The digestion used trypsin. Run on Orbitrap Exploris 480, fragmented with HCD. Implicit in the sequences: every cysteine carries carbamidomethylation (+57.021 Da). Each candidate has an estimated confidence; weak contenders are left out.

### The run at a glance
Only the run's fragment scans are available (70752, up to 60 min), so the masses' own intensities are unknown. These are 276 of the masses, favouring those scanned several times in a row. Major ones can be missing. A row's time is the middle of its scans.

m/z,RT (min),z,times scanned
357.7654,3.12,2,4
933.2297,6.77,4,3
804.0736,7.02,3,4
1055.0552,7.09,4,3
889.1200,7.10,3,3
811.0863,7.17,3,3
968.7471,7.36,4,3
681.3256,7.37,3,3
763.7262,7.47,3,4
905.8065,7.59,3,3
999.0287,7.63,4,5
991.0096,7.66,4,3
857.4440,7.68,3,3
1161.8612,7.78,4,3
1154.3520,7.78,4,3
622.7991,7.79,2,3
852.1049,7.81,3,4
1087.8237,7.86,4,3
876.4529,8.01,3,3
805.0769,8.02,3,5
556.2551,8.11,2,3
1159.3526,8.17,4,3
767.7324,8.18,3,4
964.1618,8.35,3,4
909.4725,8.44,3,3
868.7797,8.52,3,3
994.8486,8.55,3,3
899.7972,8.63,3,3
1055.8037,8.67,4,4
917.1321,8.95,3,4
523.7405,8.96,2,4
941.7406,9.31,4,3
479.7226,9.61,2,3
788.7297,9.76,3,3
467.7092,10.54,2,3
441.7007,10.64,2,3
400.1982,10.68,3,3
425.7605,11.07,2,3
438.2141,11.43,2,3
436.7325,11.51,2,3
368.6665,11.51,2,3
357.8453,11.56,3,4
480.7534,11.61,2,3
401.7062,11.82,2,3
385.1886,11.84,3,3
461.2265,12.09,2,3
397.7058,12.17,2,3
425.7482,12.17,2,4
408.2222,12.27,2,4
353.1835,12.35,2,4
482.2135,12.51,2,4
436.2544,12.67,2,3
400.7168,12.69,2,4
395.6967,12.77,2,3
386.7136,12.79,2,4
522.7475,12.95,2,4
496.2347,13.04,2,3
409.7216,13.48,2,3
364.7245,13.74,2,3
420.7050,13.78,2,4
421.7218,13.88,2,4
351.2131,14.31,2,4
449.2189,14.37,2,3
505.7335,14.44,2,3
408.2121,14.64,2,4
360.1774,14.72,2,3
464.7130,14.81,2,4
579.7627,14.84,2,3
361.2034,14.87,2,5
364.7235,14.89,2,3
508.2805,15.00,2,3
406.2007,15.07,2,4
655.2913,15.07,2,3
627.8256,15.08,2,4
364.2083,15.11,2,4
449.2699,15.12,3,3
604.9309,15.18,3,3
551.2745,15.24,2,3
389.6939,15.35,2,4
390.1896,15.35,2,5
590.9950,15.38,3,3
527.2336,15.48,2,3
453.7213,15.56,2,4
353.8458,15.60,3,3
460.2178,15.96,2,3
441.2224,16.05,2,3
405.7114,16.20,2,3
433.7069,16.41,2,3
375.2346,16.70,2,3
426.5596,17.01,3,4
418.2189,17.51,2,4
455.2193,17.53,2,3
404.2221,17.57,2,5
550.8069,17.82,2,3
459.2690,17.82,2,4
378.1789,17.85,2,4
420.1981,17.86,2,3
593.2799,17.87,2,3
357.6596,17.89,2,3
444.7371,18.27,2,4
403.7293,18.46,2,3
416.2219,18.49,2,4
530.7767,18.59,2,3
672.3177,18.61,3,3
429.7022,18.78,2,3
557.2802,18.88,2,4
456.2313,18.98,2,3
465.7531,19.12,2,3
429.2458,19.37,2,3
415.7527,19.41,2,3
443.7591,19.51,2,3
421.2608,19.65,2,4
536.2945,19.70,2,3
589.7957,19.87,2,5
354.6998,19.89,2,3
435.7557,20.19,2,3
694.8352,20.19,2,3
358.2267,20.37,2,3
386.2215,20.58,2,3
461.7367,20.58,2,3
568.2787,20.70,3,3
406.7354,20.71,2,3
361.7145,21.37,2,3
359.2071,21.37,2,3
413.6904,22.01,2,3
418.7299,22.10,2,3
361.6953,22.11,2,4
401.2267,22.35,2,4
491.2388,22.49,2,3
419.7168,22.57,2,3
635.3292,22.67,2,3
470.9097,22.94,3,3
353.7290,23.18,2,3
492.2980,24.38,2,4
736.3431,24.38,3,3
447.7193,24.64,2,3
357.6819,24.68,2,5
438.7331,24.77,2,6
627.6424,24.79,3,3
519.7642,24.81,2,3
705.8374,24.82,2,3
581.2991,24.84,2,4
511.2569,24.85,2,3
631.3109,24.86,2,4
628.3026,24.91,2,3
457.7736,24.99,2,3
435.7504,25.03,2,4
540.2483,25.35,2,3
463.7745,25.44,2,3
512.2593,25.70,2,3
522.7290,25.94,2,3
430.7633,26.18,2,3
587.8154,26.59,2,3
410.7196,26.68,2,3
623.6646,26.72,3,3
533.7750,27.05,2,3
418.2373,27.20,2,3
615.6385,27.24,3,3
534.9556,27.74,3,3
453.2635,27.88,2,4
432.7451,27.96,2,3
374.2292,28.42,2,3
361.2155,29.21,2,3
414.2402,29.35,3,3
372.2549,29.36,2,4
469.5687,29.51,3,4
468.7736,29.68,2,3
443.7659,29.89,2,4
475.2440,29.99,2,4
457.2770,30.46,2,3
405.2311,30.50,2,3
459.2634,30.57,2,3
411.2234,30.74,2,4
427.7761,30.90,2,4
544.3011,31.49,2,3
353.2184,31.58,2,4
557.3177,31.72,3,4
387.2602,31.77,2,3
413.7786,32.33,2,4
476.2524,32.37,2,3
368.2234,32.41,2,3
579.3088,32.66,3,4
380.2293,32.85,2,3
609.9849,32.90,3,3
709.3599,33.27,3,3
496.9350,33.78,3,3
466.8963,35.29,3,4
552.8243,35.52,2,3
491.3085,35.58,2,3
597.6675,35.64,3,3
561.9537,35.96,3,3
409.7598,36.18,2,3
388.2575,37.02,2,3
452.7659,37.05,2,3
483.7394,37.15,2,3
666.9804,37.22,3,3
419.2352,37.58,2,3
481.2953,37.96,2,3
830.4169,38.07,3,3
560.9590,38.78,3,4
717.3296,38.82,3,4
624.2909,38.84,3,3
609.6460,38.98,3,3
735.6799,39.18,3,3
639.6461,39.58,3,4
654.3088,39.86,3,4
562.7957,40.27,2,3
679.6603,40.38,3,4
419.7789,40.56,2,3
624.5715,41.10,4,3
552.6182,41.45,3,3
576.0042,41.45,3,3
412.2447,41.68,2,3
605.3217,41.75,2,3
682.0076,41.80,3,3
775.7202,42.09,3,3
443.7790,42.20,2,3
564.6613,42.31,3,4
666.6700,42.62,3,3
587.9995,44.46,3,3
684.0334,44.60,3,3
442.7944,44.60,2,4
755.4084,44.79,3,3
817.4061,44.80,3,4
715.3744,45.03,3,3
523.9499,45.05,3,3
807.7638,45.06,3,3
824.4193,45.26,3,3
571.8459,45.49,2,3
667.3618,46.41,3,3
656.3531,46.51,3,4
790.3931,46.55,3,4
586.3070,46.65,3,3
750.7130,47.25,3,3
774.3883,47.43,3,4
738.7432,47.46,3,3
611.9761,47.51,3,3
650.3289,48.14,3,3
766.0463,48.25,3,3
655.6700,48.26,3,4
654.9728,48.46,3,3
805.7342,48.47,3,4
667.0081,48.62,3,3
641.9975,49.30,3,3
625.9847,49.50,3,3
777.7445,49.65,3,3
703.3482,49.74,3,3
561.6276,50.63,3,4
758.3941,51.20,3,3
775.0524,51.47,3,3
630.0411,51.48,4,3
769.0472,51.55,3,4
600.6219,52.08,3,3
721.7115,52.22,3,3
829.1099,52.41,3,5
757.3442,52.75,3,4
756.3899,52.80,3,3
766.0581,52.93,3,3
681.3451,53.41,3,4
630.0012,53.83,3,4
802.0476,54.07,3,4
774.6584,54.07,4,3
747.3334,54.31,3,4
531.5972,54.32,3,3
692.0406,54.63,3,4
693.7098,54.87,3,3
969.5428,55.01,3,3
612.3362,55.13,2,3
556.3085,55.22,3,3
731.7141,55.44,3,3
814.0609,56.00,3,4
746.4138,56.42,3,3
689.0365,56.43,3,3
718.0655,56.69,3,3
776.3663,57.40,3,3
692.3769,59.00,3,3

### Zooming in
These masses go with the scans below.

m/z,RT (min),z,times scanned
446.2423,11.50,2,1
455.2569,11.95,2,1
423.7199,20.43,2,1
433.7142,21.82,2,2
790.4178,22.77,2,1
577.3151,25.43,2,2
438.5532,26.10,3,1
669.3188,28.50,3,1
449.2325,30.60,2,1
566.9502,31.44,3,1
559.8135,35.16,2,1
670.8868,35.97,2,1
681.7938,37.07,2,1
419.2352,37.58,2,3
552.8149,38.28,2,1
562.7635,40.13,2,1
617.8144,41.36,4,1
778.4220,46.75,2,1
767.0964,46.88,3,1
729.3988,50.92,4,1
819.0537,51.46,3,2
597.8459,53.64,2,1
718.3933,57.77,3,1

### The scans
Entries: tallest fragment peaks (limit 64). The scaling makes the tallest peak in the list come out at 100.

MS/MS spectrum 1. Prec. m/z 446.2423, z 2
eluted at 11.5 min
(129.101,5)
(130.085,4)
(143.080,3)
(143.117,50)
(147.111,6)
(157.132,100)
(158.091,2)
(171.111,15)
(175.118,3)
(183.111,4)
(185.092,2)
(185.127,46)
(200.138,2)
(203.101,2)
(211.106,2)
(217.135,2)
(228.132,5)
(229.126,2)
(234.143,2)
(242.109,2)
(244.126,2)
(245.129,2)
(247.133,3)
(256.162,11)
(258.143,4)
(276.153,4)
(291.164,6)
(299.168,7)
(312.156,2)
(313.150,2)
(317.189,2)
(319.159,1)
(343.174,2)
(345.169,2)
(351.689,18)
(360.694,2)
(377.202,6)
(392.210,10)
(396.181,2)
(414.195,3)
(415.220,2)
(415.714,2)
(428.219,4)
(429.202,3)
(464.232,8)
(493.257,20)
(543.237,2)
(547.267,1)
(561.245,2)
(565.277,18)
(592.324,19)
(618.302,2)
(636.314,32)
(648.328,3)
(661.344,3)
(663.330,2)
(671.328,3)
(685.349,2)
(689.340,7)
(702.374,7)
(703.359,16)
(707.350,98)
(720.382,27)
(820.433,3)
Proposed peptides:
1. ALAATSTEK: 99%
Annotated peaks:
  147.111 y1 +K
  276.153 y2 +E
  377.202 y3 +T
  464.232 y4 +S
  565.277 y5 +T
  636.314 y6 +A
  707.350 y7 +A
  820.433 y8 +L
  185.127 b2 +AL
  256.162 b3 +A
  129.101 y1-H2O
  130.085 y1-NH3
  258.143 y2-H2O
  547.267 y5-H2O
  618.302 y6-H2O
  689.340 y7-H2O
  157.132 a2
  143.080 int. AA
  244.126 int. AAT
Likely co-fragmented peptide: AVQVTTGSK [z=2] - b2 171.111, y2 234.143, y3 291.164, b3 299.168, y4 392.210, y5 493.257, y6 592.324, y7 720.382

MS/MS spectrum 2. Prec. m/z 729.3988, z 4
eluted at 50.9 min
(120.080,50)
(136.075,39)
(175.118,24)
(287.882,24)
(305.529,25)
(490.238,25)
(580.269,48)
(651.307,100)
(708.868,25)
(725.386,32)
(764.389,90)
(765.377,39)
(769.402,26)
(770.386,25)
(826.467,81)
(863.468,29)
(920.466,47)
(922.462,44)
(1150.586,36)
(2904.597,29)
Proposed peptides:
1. SIGHHLKPVLIVADNGLTEGVLAEFER: 90%
Annotated peaks:
  175.118 y1 +R
  580.269 y4 +EFE
  651.307 y5 +A
  764.389 y6 +L
  863.468 y7 +V
  920.466 y8 +G
  1150.586 y10 +TE
  826.467 b16++
  708.868 y13-H2O++
  120.080 immonium F

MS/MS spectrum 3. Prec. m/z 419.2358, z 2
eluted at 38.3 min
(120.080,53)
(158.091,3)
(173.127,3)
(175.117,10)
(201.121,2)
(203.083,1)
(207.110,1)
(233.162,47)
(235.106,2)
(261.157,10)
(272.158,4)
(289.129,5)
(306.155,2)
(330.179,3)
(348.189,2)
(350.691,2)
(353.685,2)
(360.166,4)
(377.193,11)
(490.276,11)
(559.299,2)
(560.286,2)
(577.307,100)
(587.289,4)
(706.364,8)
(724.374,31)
Proposed peptides:
1. LFSLAMR: 95%
Annotated peaks:
  175.117 y1 +R
  306.155 y2 +M
  377.193 y3 +A
  490.276 y4 +L
  577.307 y5 +S
  724.374 y6 +F
  261.157 b2 +LF
  348.189 b3 +S
  158.091 y1-NH3
  289.129 y2-NH3
  360.166 y3-NH3
  559.299 y5-H2O
  560.286 y5-NH3
  706.364 y6-H2O
  353.685 y6-H2O++
  330.179 b3-H2O
  233.162 a2
  173.127 int. SL-CO
  201.121 int. SL
  203.083 int. AM
  207.110 int. FS-CO
  235.106 int. FS
  272.158 int. SLA
  120.080 immonium F

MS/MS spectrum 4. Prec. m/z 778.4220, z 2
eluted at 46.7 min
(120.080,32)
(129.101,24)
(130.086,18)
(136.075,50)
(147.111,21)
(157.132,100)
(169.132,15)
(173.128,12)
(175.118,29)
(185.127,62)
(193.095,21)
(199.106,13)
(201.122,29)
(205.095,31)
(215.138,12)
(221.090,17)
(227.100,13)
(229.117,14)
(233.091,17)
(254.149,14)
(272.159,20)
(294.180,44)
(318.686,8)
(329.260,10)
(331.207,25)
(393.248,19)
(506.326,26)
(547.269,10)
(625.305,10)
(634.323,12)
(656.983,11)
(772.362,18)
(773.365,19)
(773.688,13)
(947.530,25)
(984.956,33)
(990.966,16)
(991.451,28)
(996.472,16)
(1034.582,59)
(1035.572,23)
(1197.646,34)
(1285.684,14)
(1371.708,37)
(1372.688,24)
Proposed peptides:
1. ALSSYSNEVVLVFK: 99%
Annotated peaks:
  147.111 y1 +K
  294.180 y2 +F
  393.248 y3 +V
  506.326 y4 +L
  1034.582 y9
  1197.646 y10 +Y
  1371.708 y12 +SS
  185.127 b2 +AL
  272.159 b3 +S
  129.101 y1-H2O
  130.086 y1-NH3
  634.323 y11-NH3++
  254.149 b3-H2O
  157.132 a2
  173.128 int. LS-CO
  201.122 int. LS
  229.117 int. EV
  120.080 immonium F
  136.075 immonium Y

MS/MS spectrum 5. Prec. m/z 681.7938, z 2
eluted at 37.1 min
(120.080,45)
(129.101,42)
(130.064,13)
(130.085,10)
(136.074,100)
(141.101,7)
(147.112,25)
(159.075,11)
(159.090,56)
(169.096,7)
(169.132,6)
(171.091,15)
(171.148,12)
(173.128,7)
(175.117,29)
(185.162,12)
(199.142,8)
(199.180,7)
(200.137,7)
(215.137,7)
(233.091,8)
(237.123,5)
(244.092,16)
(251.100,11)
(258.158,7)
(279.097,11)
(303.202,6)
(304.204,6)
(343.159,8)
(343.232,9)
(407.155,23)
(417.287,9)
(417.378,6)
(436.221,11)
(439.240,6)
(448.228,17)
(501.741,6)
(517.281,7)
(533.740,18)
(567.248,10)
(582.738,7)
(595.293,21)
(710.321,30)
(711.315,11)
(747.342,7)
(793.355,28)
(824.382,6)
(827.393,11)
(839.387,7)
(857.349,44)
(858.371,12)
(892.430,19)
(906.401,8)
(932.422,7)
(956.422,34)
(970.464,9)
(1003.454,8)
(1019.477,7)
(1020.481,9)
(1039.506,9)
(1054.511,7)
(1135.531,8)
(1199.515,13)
Proposed peptides:
1. YDQVM(+15.99)DFSWR: 99%
Annotated peaks:
  175.117 y1 +R
  448.228 y3 +SW
  595.293 y4 +F
  710.321 y5 +D
  857.349 y6 +M(+15.99)
  956.422 y7 +V
  1199.515 y9 +DQ
  279.097 b2 +YD
  407.155 b3 +Q
  793.355 y6-CH4SO
  892.430 y7-CH4SO
  1020.481 y8-CH4SO
  533.740 y8-H2O++
  251.100 a2
  244.092 int. DQ
  343.159 int. DQV
  120.080 immonium F
  136.074 immonium Y
  159.090 immonium W

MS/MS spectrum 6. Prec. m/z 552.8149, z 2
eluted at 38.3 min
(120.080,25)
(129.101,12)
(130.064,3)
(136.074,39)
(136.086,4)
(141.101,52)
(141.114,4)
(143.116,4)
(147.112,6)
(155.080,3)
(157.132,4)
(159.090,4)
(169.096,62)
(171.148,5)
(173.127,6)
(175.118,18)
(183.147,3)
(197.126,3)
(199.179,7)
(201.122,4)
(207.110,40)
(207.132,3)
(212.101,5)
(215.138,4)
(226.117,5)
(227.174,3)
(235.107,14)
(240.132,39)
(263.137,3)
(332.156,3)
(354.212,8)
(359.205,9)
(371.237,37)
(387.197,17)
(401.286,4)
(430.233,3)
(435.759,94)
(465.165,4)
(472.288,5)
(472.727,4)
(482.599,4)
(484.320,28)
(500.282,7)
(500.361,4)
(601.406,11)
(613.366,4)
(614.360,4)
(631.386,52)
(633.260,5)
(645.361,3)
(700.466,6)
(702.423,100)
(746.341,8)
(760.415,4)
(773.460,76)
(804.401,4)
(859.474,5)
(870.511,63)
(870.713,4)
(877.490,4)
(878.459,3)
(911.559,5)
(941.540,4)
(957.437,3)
Proposed peptides:
1. YAPAAFIPVR: 99%
Annotated peaks:
  175.118 y1 +R
  371.237 y3 +PV
  484.320 y4 +I
  631.386 y5 +F
  702.423 y6 +A
  773.460 y7 +A
  870.511 y8 +P
  435.759 y8++
  941.540 y9 +A
  235.107 b2 +YA
  332.156 b3 +P
  354.212 y3-NH3
  614.360 y5-NH3
  207.110 a2
  141.101 int. AP-CO
  169.096 int. AP
  197.126 int. PV
  240.132 int. APA
  387.197 int. PAAF
  500.282 int. PAAFI
  120.080 immonium F
  136.074 immonium Y

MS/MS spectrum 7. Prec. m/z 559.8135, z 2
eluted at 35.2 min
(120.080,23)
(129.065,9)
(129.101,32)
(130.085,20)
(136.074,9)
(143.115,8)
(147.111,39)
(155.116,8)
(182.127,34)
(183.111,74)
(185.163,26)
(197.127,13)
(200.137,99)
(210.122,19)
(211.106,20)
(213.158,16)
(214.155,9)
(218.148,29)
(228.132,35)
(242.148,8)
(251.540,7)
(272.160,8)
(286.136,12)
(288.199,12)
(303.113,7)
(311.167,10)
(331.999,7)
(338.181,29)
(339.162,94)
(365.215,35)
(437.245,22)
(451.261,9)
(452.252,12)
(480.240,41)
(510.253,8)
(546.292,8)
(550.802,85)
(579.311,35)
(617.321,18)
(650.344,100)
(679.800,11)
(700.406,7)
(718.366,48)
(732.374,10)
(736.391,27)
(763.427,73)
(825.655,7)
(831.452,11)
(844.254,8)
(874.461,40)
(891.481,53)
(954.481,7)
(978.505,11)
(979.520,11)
Proposed peptides:
1. QVQIAVDFAK: 99%
Annotated peaks:
  147.111 y1 +K
  218.148 y2 +A
  365.215 y3 +F
  480.240 y4 +D
  579.311 y5 +V
  650.344 y6 +A
  763.427 y7 +I
  891.481 y8 +Q
  228.132 b2 +QV
  129.101 y1-H2O
  130.085 y1-NH3
  874.461 y8-NH3
  437.245 y8-H2O++
  210.122 b2-H2O
  211.106 b2-NH3
  338.181 b3-H2O
  339.162 b3-NH3
  451.261 b4-H2O
  736.391 b7-H2O
  200.137 a2
  550.802 p-H2O++
  214.155 int. QI-CO
  242.148 int. QI
  286.136 int. AVD
  120.080 immonium F

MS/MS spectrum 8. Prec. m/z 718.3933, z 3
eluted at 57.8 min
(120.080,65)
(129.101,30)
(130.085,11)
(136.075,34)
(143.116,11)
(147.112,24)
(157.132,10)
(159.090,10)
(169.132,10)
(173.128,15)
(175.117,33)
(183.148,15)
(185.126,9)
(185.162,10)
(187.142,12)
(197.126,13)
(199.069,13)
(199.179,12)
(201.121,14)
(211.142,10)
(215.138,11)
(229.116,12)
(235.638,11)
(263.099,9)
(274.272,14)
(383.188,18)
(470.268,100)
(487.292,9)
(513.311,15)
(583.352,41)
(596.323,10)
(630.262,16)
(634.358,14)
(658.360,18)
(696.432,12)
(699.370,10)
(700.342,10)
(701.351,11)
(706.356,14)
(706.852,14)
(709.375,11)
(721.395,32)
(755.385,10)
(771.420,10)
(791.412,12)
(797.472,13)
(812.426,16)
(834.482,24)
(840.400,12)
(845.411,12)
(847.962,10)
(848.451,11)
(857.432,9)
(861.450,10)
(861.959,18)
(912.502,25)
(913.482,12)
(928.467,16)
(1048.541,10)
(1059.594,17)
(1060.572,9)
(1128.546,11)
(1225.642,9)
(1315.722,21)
Proposed peptides:
1. EGNASGVSLLEALDTILPPTR: 90%
Annotated peaks:
  175.117 y1 +R
  470.268 y4 +PPT
  235.638 y4++
  583.352 y5 +L
  696.432 y6 +I
  797.472 y7 +T
  912.502 y8 +D
  928.467 b10
  1128.546 b12 +EA

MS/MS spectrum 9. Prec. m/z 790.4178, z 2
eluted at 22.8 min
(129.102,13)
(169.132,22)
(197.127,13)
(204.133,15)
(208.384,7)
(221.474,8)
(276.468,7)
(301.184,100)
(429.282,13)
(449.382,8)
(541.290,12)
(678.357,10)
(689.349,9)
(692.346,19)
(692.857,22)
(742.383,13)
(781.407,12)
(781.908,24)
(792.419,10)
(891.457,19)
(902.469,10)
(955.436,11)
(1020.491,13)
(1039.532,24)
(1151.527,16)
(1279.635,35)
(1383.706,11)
Proposed peptides:
1. PVGSTVHNVEMKPGK: 99%
Annotated peaks:
  204.133 y2 +GK
  301.184 y3 +P
  429.282 y4 +K
  689.349 y6 +EM
  902.469 y8 +NV
  1039.532 y9 +H
  1383.706 y13
  692.346 y13++
  197.127 b2 +PV
  541.290 b6
  678.357 b7 +H
  891.457 b9 +NV
  1020.491 b10 +E
  1151.527 b11 +M
  1279.635 b12 +K
  129.102 y1-H2O
  169.132 a2
  781.407 p-H2O++
  781.908 p-NH3++

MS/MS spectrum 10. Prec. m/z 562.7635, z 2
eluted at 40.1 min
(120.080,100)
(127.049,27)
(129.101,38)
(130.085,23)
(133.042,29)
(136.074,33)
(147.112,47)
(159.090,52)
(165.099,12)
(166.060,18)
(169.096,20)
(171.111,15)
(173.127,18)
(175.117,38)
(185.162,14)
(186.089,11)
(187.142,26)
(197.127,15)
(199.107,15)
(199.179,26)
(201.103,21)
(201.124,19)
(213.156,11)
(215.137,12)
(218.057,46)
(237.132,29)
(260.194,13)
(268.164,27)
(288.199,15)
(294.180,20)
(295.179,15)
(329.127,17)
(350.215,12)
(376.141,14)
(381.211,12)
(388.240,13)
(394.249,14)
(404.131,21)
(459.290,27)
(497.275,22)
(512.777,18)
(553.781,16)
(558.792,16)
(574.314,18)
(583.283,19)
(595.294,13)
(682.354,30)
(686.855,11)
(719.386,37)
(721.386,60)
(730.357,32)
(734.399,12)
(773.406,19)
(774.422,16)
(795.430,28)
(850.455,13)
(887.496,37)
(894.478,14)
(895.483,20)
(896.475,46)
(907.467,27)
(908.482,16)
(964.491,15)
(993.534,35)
Proposed peptides:
1. CGWFDGAALK: 99%
Annotated peaks:
  147.112 y1 +K
  260.194 y2 +L
  459.290 y5 +GAA
  574.314 y6 +D
  721.386 y7 +F
  907.467 y8 +W
  964.491 y9 +G
  218.057 b2 +CG
  404.131 b3 +W
  129.101 y1-H2O
  130.085 y1-NH3
  133.042 a1
  376.141 a3
  120.080 immonium F
  159.090 immonium W
Likely co-fragmented peptide: MPTLVAMAYK [z=2] - y3 381.211, y5 583.283, y6 682.354, y9 993.534

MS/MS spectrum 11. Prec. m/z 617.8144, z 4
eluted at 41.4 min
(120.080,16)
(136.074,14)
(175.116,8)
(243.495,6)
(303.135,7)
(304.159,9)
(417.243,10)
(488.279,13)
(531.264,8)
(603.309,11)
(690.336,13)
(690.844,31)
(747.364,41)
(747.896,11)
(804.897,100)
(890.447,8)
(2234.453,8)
Proposed peptides:
1. LLRDDRYEVYGLDIGSDAIER: 99%
Annotated peaks:
  175.116 y1 +R
  304.159 y2 +E
  417.243 y3 +I
  488.279 y4 +A
  603.309 y5 +D
  690.336 y6 +S
  747.364 y7 +G
  531.264 b8++
  690.844 b11++ +VYG
  804.897 b13++ +LD
  136.074 immonium Y

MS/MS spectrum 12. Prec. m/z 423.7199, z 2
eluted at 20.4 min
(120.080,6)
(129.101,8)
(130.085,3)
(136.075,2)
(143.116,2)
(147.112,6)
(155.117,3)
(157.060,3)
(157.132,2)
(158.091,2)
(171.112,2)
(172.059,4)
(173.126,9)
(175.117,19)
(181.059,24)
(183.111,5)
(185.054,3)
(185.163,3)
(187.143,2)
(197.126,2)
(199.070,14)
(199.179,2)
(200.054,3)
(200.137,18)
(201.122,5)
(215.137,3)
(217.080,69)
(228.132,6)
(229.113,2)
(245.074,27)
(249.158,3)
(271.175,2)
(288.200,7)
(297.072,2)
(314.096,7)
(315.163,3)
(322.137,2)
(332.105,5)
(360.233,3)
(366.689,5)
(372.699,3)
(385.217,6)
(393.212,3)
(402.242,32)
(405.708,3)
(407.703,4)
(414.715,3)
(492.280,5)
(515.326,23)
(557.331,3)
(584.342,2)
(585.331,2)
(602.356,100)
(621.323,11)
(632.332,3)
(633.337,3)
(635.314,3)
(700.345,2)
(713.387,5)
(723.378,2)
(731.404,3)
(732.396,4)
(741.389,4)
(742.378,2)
Proposed peptides:
1. DESINIR: 99%
Annotated peaks:
  175.117 y1 +R
  288.200 y2 +I
  402.242 y3 +N
  515.326 y4 +I
  602.356 y5 +S
  731.404 y6 +E
  245.074 b2 +DE
  332.105 b3 +S
  158.091 y1-NH3
  271.175 y2-NH3
  385.217 y3-NH3
  584.342 y5-H2O
  585.331 y5-NH3
  713.387 y6-H2O
  314.096 b3-H2O
  217.080 a2
  414.715 p-H2O++
  173.126 int. SI-CO
  183.111 int. SI-H2O
  200.137 int. IN-CO
  201.122 int. SI
  228.132 int. IN
  315.163 int. SIN

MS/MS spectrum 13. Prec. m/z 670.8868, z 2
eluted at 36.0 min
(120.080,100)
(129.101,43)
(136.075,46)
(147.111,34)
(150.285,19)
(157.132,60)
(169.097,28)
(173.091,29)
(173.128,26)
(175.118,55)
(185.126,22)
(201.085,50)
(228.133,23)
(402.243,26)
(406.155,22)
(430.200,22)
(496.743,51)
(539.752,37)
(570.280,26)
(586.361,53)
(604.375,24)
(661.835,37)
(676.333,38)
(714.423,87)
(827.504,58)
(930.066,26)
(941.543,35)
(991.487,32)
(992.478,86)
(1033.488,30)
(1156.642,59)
Proposed peptides:
1. AITNNLQAINLR: 99%
Annotated peaks:
  175.118 y1 +R
  402.243 y3 +NL
  586.361 y5 +AI
  714.423 y6 +Q
  827.504 y7 +L
  941.543 y8 +N
  1156.642 y10 +TN
  185.126 b2 +AI
  157.132 a2

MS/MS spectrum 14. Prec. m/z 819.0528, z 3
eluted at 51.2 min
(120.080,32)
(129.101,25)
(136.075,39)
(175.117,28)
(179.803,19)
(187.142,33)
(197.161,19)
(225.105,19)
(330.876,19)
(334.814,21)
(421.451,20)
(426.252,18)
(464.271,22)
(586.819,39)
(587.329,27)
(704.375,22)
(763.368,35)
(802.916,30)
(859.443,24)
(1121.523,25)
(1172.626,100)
Proposed peptides: no reliable match

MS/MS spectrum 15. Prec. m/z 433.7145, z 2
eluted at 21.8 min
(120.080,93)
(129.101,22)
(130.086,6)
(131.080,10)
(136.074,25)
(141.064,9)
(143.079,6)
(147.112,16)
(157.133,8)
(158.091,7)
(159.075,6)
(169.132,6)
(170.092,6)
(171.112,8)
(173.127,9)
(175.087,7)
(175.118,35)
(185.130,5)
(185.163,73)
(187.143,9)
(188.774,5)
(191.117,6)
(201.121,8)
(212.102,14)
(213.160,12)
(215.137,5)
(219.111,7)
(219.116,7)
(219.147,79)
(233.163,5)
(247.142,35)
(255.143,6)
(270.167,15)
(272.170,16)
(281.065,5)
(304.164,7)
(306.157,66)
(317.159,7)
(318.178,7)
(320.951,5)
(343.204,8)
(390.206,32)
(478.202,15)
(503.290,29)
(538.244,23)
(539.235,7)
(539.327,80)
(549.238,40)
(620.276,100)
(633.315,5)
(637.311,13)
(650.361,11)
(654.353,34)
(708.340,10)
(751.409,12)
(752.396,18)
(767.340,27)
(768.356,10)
Proposed peptides:
1. VFAAGDMR: 99%
Annotated peaks:
  175.118 y1 +R
  306.157 y2 +M
  478.202 y4 +GD
  549.238 y5 +A
  620.276 y6 +A
  767.340 y7 +F
  247.142 b2 +VF
  318.178 b3 +A
  158.091 y1-NH3
  219.147 a2
  143.079 int. AA
  191.117 int. FA-CO
  219.111 int. FA
  120.080 immonium F

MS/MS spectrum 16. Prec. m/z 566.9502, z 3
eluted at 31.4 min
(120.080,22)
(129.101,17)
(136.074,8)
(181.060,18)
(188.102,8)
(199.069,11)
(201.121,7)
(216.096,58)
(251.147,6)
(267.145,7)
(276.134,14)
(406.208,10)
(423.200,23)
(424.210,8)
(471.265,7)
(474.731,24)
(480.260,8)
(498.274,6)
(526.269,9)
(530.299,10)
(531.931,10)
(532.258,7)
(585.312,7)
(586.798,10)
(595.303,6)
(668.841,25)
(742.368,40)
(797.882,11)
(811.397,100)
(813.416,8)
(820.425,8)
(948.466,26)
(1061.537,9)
Proposed peptides:
1. SQFFQIHPENPQAR: 99%
Annotated peaks:
  471.265 y4
  585.312 y5 +N
  811.397 y7 +PE
  406.208 y7++
  948.466 y8 +H
  474.731 y8++
  1061.537 y9 +I
  595.303 y10++ +Q
  668.841 y11++ +F
  742.368 y12++ +F
  216.096 b2 +SQ
  586.798 y10-NH3++
  797.882 y13-NH3++
  199.069 b2-NH3
  188.102 a2
  251.147 int. IH
  276.134 int. QF
  423.200 int. QFF
  120.080 immonium F

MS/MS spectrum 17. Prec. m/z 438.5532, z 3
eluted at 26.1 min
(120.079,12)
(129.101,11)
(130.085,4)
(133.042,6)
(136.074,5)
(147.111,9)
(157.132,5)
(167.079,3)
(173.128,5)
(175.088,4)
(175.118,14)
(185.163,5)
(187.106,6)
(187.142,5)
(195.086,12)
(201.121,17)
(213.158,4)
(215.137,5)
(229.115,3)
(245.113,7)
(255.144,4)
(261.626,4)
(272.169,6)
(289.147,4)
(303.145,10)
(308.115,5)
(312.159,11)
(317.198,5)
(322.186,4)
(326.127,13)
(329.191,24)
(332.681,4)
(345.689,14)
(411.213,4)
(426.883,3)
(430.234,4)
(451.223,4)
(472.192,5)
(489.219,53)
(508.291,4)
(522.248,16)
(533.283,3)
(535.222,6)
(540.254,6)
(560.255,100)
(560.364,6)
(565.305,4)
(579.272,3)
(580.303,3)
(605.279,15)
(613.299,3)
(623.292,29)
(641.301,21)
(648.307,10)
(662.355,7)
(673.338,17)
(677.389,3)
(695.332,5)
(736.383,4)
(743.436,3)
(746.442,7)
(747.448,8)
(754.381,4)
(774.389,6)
Proposed peptides:
1. HGMLTTIACGPR: 99%
Annotated peaks:
  175.118 y1 +R
  272.169 y2 +P
  329.191 y3 +G
  489.219 y4 +C
  245.113 y4++
  560.255 y5 +A
  673.338 y6 +I
  774.389 y7 +T
  195.086 b2 +HG
  326.127 b3 +M
  540.254 b5 +LT
  641.301 b6 +T
  754.381 b7 +I
  255.144 y2-NH3
  472.192 y4-NH3
  308.115 b3-H2O
  522.248 b5-H2O
  261.626 b5-H2O++
  623.292 b6-H2O
  187.142 int. LT-CO
  215.137 int. LT
  133.042 immonium C(cam)

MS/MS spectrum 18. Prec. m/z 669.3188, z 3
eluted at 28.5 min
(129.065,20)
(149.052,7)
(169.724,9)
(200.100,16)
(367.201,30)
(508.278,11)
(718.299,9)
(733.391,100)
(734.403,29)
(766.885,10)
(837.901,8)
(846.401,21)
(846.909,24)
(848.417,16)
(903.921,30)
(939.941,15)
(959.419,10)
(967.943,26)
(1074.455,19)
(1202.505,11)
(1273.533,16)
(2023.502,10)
Proposed peptides:
1. AGADSCRPETLDPQYGLR: 90%
Annotated peaks:
  508.278 y4
  733.391 y6 +PQ
  367.201 y6++
  848.417 y7 +D
  846.401 y14++
  903.921 y15++ +D
  967.943 y17++ +GA
  129.065 b2 +AG
  200.100 b3 +A
  1273.533 b12
  837.901 y14-NH3++
  959.419 y17-NH3++
  846.909 y14++ iso1

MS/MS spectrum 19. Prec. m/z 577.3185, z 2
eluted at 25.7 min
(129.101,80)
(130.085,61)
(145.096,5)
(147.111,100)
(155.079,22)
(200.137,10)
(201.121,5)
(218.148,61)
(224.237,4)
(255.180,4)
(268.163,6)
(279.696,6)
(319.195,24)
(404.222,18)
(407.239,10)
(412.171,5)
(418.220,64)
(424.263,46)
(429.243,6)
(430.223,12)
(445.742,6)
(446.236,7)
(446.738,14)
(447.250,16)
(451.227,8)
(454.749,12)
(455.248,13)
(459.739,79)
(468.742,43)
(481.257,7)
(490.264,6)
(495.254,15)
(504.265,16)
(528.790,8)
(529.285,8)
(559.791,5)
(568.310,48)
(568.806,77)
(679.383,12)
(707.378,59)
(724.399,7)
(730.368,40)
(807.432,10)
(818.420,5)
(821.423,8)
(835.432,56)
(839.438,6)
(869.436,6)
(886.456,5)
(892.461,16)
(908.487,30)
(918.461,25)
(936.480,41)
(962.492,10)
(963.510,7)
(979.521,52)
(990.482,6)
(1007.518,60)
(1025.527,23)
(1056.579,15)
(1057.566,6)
Proposed peptides:
1. PGIRPGEQTAK: 99%
Annotated peaks:
  147.111 y1 +K
  218.148 y2 +A
  319.195 y3 +T
  447.250 y4 +Q
  730.368 y7 +PGE
  1056.579 y10 +GIR
  528.790 y10++
  155.079 b2 +PG
  268.163 b3 +I
  424.263 b4 +R
  707.378 b7 +PGE
  835.432 b8 +Q
  418.220 b8++
  936.480 b9 +T
  468.742 b9++
  1007.518 b10 +A
  504.265 b10++
  129.101 y1-H2O
  130.085 y1-NH3
  200.137 y2-H2O
  201.121 y2-NH3
  429.243 y4-H2O
  430.223 y4-NH3
  869.436 y8-NH3
  407.239 b4-NH3
  918.461 b9-H2O
  459.739 b9-H2O++
  990.482 b10-NH3
  495.254 b10-H2O++
  679.383 a7
  908.487 a9
  979.521 a10
  568.310 p-H2O++
  568.806 p-NH3++

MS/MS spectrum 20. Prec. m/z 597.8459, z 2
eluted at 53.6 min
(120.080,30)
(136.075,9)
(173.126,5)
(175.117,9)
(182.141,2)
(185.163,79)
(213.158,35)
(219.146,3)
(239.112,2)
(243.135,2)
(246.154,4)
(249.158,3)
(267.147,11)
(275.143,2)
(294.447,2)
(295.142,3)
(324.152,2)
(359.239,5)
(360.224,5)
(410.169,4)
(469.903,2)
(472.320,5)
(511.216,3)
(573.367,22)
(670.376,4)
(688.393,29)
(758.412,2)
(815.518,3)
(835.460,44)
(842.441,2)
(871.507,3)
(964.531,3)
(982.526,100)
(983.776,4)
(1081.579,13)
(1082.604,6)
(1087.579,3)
Proposed peptides:
1. IVFFDTLLAR: 99%
Annotated peaks:
  175.117 y1 +R
  246.154 y2 +A
  359.239 y3 +L
  472.320 y4 +L
  573.367 y5 +T
  688.393 y6 +D
  835.460 y7 +F
  982.526 y8 +F
  213.158 b2 +IV
  360.224 b3 +F
  670.376 y6-H2O
  185.163 a2
  267.147 int. FF-CO
  295.142 int. FF
  410.169 int. FFD
  511.216 int. FFDT
  120.080 immonium F

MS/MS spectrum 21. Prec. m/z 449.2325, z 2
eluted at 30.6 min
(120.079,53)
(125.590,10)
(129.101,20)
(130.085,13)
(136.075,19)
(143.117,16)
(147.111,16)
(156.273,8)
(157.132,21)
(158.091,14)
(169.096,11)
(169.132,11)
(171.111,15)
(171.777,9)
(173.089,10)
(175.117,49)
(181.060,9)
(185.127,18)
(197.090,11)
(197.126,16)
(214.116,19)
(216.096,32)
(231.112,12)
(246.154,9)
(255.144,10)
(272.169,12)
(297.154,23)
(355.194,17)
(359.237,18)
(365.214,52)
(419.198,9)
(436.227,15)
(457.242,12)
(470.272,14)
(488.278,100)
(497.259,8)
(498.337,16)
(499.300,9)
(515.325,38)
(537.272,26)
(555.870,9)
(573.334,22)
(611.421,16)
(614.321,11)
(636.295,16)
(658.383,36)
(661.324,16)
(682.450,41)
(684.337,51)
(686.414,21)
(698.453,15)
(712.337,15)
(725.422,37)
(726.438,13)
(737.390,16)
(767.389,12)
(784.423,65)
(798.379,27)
Proposed peptides:
1. VNFTFNR: 85%
Annotated peaks:
  175.117 y1 +R
  436.227 y3 +FN
  537.272 y4 +T
  684.337 y5 +F
  798.379 y6 +N
  214.116 b2 +VN
  158.091 y1-NH3
  419.198 y3-NH3
  197.090 b2-NH3
  120.079 immonium F

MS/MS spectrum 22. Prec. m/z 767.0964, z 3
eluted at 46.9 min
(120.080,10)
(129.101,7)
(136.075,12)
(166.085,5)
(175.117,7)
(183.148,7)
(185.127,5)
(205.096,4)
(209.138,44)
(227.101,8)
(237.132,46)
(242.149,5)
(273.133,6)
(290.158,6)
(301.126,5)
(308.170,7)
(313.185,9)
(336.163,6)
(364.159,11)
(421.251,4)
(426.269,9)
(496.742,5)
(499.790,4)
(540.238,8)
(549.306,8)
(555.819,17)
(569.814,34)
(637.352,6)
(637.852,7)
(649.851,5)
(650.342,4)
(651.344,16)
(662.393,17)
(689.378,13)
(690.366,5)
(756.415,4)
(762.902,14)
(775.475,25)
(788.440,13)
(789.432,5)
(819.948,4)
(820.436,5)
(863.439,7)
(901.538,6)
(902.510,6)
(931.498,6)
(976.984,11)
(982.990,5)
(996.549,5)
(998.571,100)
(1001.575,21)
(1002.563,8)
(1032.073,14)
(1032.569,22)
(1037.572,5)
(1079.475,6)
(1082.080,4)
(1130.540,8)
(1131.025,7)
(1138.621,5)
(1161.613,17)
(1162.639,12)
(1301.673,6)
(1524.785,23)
Proposed peptides:
1. HVALQILPEHYPIVGACLLR: 99%
Annotated peaks:
  175.117 y1 +R
  689.378 y6
  788.440 y7 +V
  998.571 y9 +PI
  499.790 y9++
  649.851 y11++ +HY
  1524.785 y13 +PE
  762.902 y13++
  996.549 y17++
  1032.073 y18++ +A
  237.132 b2 +HV
  308.170 b3 +A
  421.251 b4 +L
  549.306 b5 +Q
  662.393 b6 +I
  775.475 b7 +L
  1001.575 b9 +PE
  1138.621 b10 +H
  569.814 b10++
  1301.673 b11 +Y
  651.344 b11++
  756.415 b13++ +PI
  931.498 y16-NH3++
  290.158 b3-H2O
  209.138 a2
  185.127 int. AL
  227.101 int. PE
  242.149 int. LQ
  273.133 int. HY-CO
  301.126 int. HY
  313.185 int. ALQ
  364.159 int. PEH
  426.269 int. ALQI
  136.075 immonium Y
  1032.569 y18++ iso1

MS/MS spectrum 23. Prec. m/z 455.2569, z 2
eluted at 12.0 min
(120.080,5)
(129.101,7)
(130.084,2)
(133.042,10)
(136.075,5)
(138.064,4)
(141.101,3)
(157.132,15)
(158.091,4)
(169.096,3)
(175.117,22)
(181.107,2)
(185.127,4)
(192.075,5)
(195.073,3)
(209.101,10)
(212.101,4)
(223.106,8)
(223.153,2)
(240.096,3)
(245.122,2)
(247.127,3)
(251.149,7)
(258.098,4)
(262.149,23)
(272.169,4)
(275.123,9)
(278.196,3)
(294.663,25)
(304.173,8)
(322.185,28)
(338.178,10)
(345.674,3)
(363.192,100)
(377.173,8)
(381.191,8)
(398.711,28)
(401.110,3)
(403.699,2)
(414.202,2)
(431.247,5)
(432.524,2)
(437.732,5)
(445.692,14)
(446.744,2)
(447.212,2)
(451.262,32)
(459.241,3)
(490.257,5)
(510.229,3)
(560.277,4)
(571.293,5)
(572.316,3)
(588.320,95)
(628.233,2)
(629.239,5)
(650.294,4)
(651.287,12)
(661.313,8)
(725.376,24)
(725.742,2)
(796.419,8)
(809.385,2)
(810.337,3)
Proposed peptides:
1. LAHHLYR: 99%
Annotated peaks:
  175.117 y1 +R
  338.178 y2 +Y
  451.262 y3 +L
  588.320 y4 +H
  294.663 y4++
  725.376 y5 +H
  363.192 y5++
  796.419 y6 +A
  398.711 y6++
  185.127 b2 +LA
  322.185 b3 +H
  459.241 b4 +H
  158.091 y1-NH3
  571.293 y4-NH3
  304.173 b3-H2O
  157.132 a2
  431.247 a4
  446.744 p-NH3++
  181.107 int. AH-CO
  209.101 int. AH
  223.153 int. HL-CO
  247.127 int. HH-CO
  251.149 int. HL
  275.123 int. HH
  136.075 immonium Y

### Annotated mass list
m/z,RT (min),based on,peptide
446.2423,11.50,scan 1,ALAATSTEK
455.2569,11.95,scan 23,LAHHLYR
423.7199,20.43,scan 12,DESINIR
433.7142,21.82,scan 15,VFAAGDMR
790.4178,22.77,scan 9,PVGSTVHNVEMKPGK
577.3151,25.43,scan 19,PGIRPGEQTAK
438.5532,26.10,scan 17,HGMLTTIACGPR
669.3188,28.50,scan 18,AGADSCRPETLDPQYGLR
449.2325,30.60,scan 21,VNFTFNR
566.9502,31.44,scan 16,SQFFQIHPENPQAR
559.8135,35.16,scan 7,QVQIAVDFAK
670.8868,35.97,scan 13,AITNNLQAINLR
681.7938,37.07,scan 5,YDQVM(+15.99)DFSWR
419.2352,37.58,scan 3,LFSLAMR
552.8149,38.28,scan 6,YAPAAFIPVR
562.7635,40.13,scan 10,CGWFDGAALK
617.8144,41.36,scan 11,LLRDDRYEVYGLDIGSDAIER
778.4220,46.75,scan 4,ALSSYSNEVVLVFK
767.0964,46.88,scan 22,HVALQILPEHYPIVGACLLR
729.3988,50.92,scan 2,SIGHHLKPVLIVADNGLTEGVLAEFER
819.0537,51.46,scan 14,unassigned
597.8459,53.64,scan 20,IVFFDTLLAR
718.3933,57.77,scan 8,EGNASGVSLLEALDTILPPTR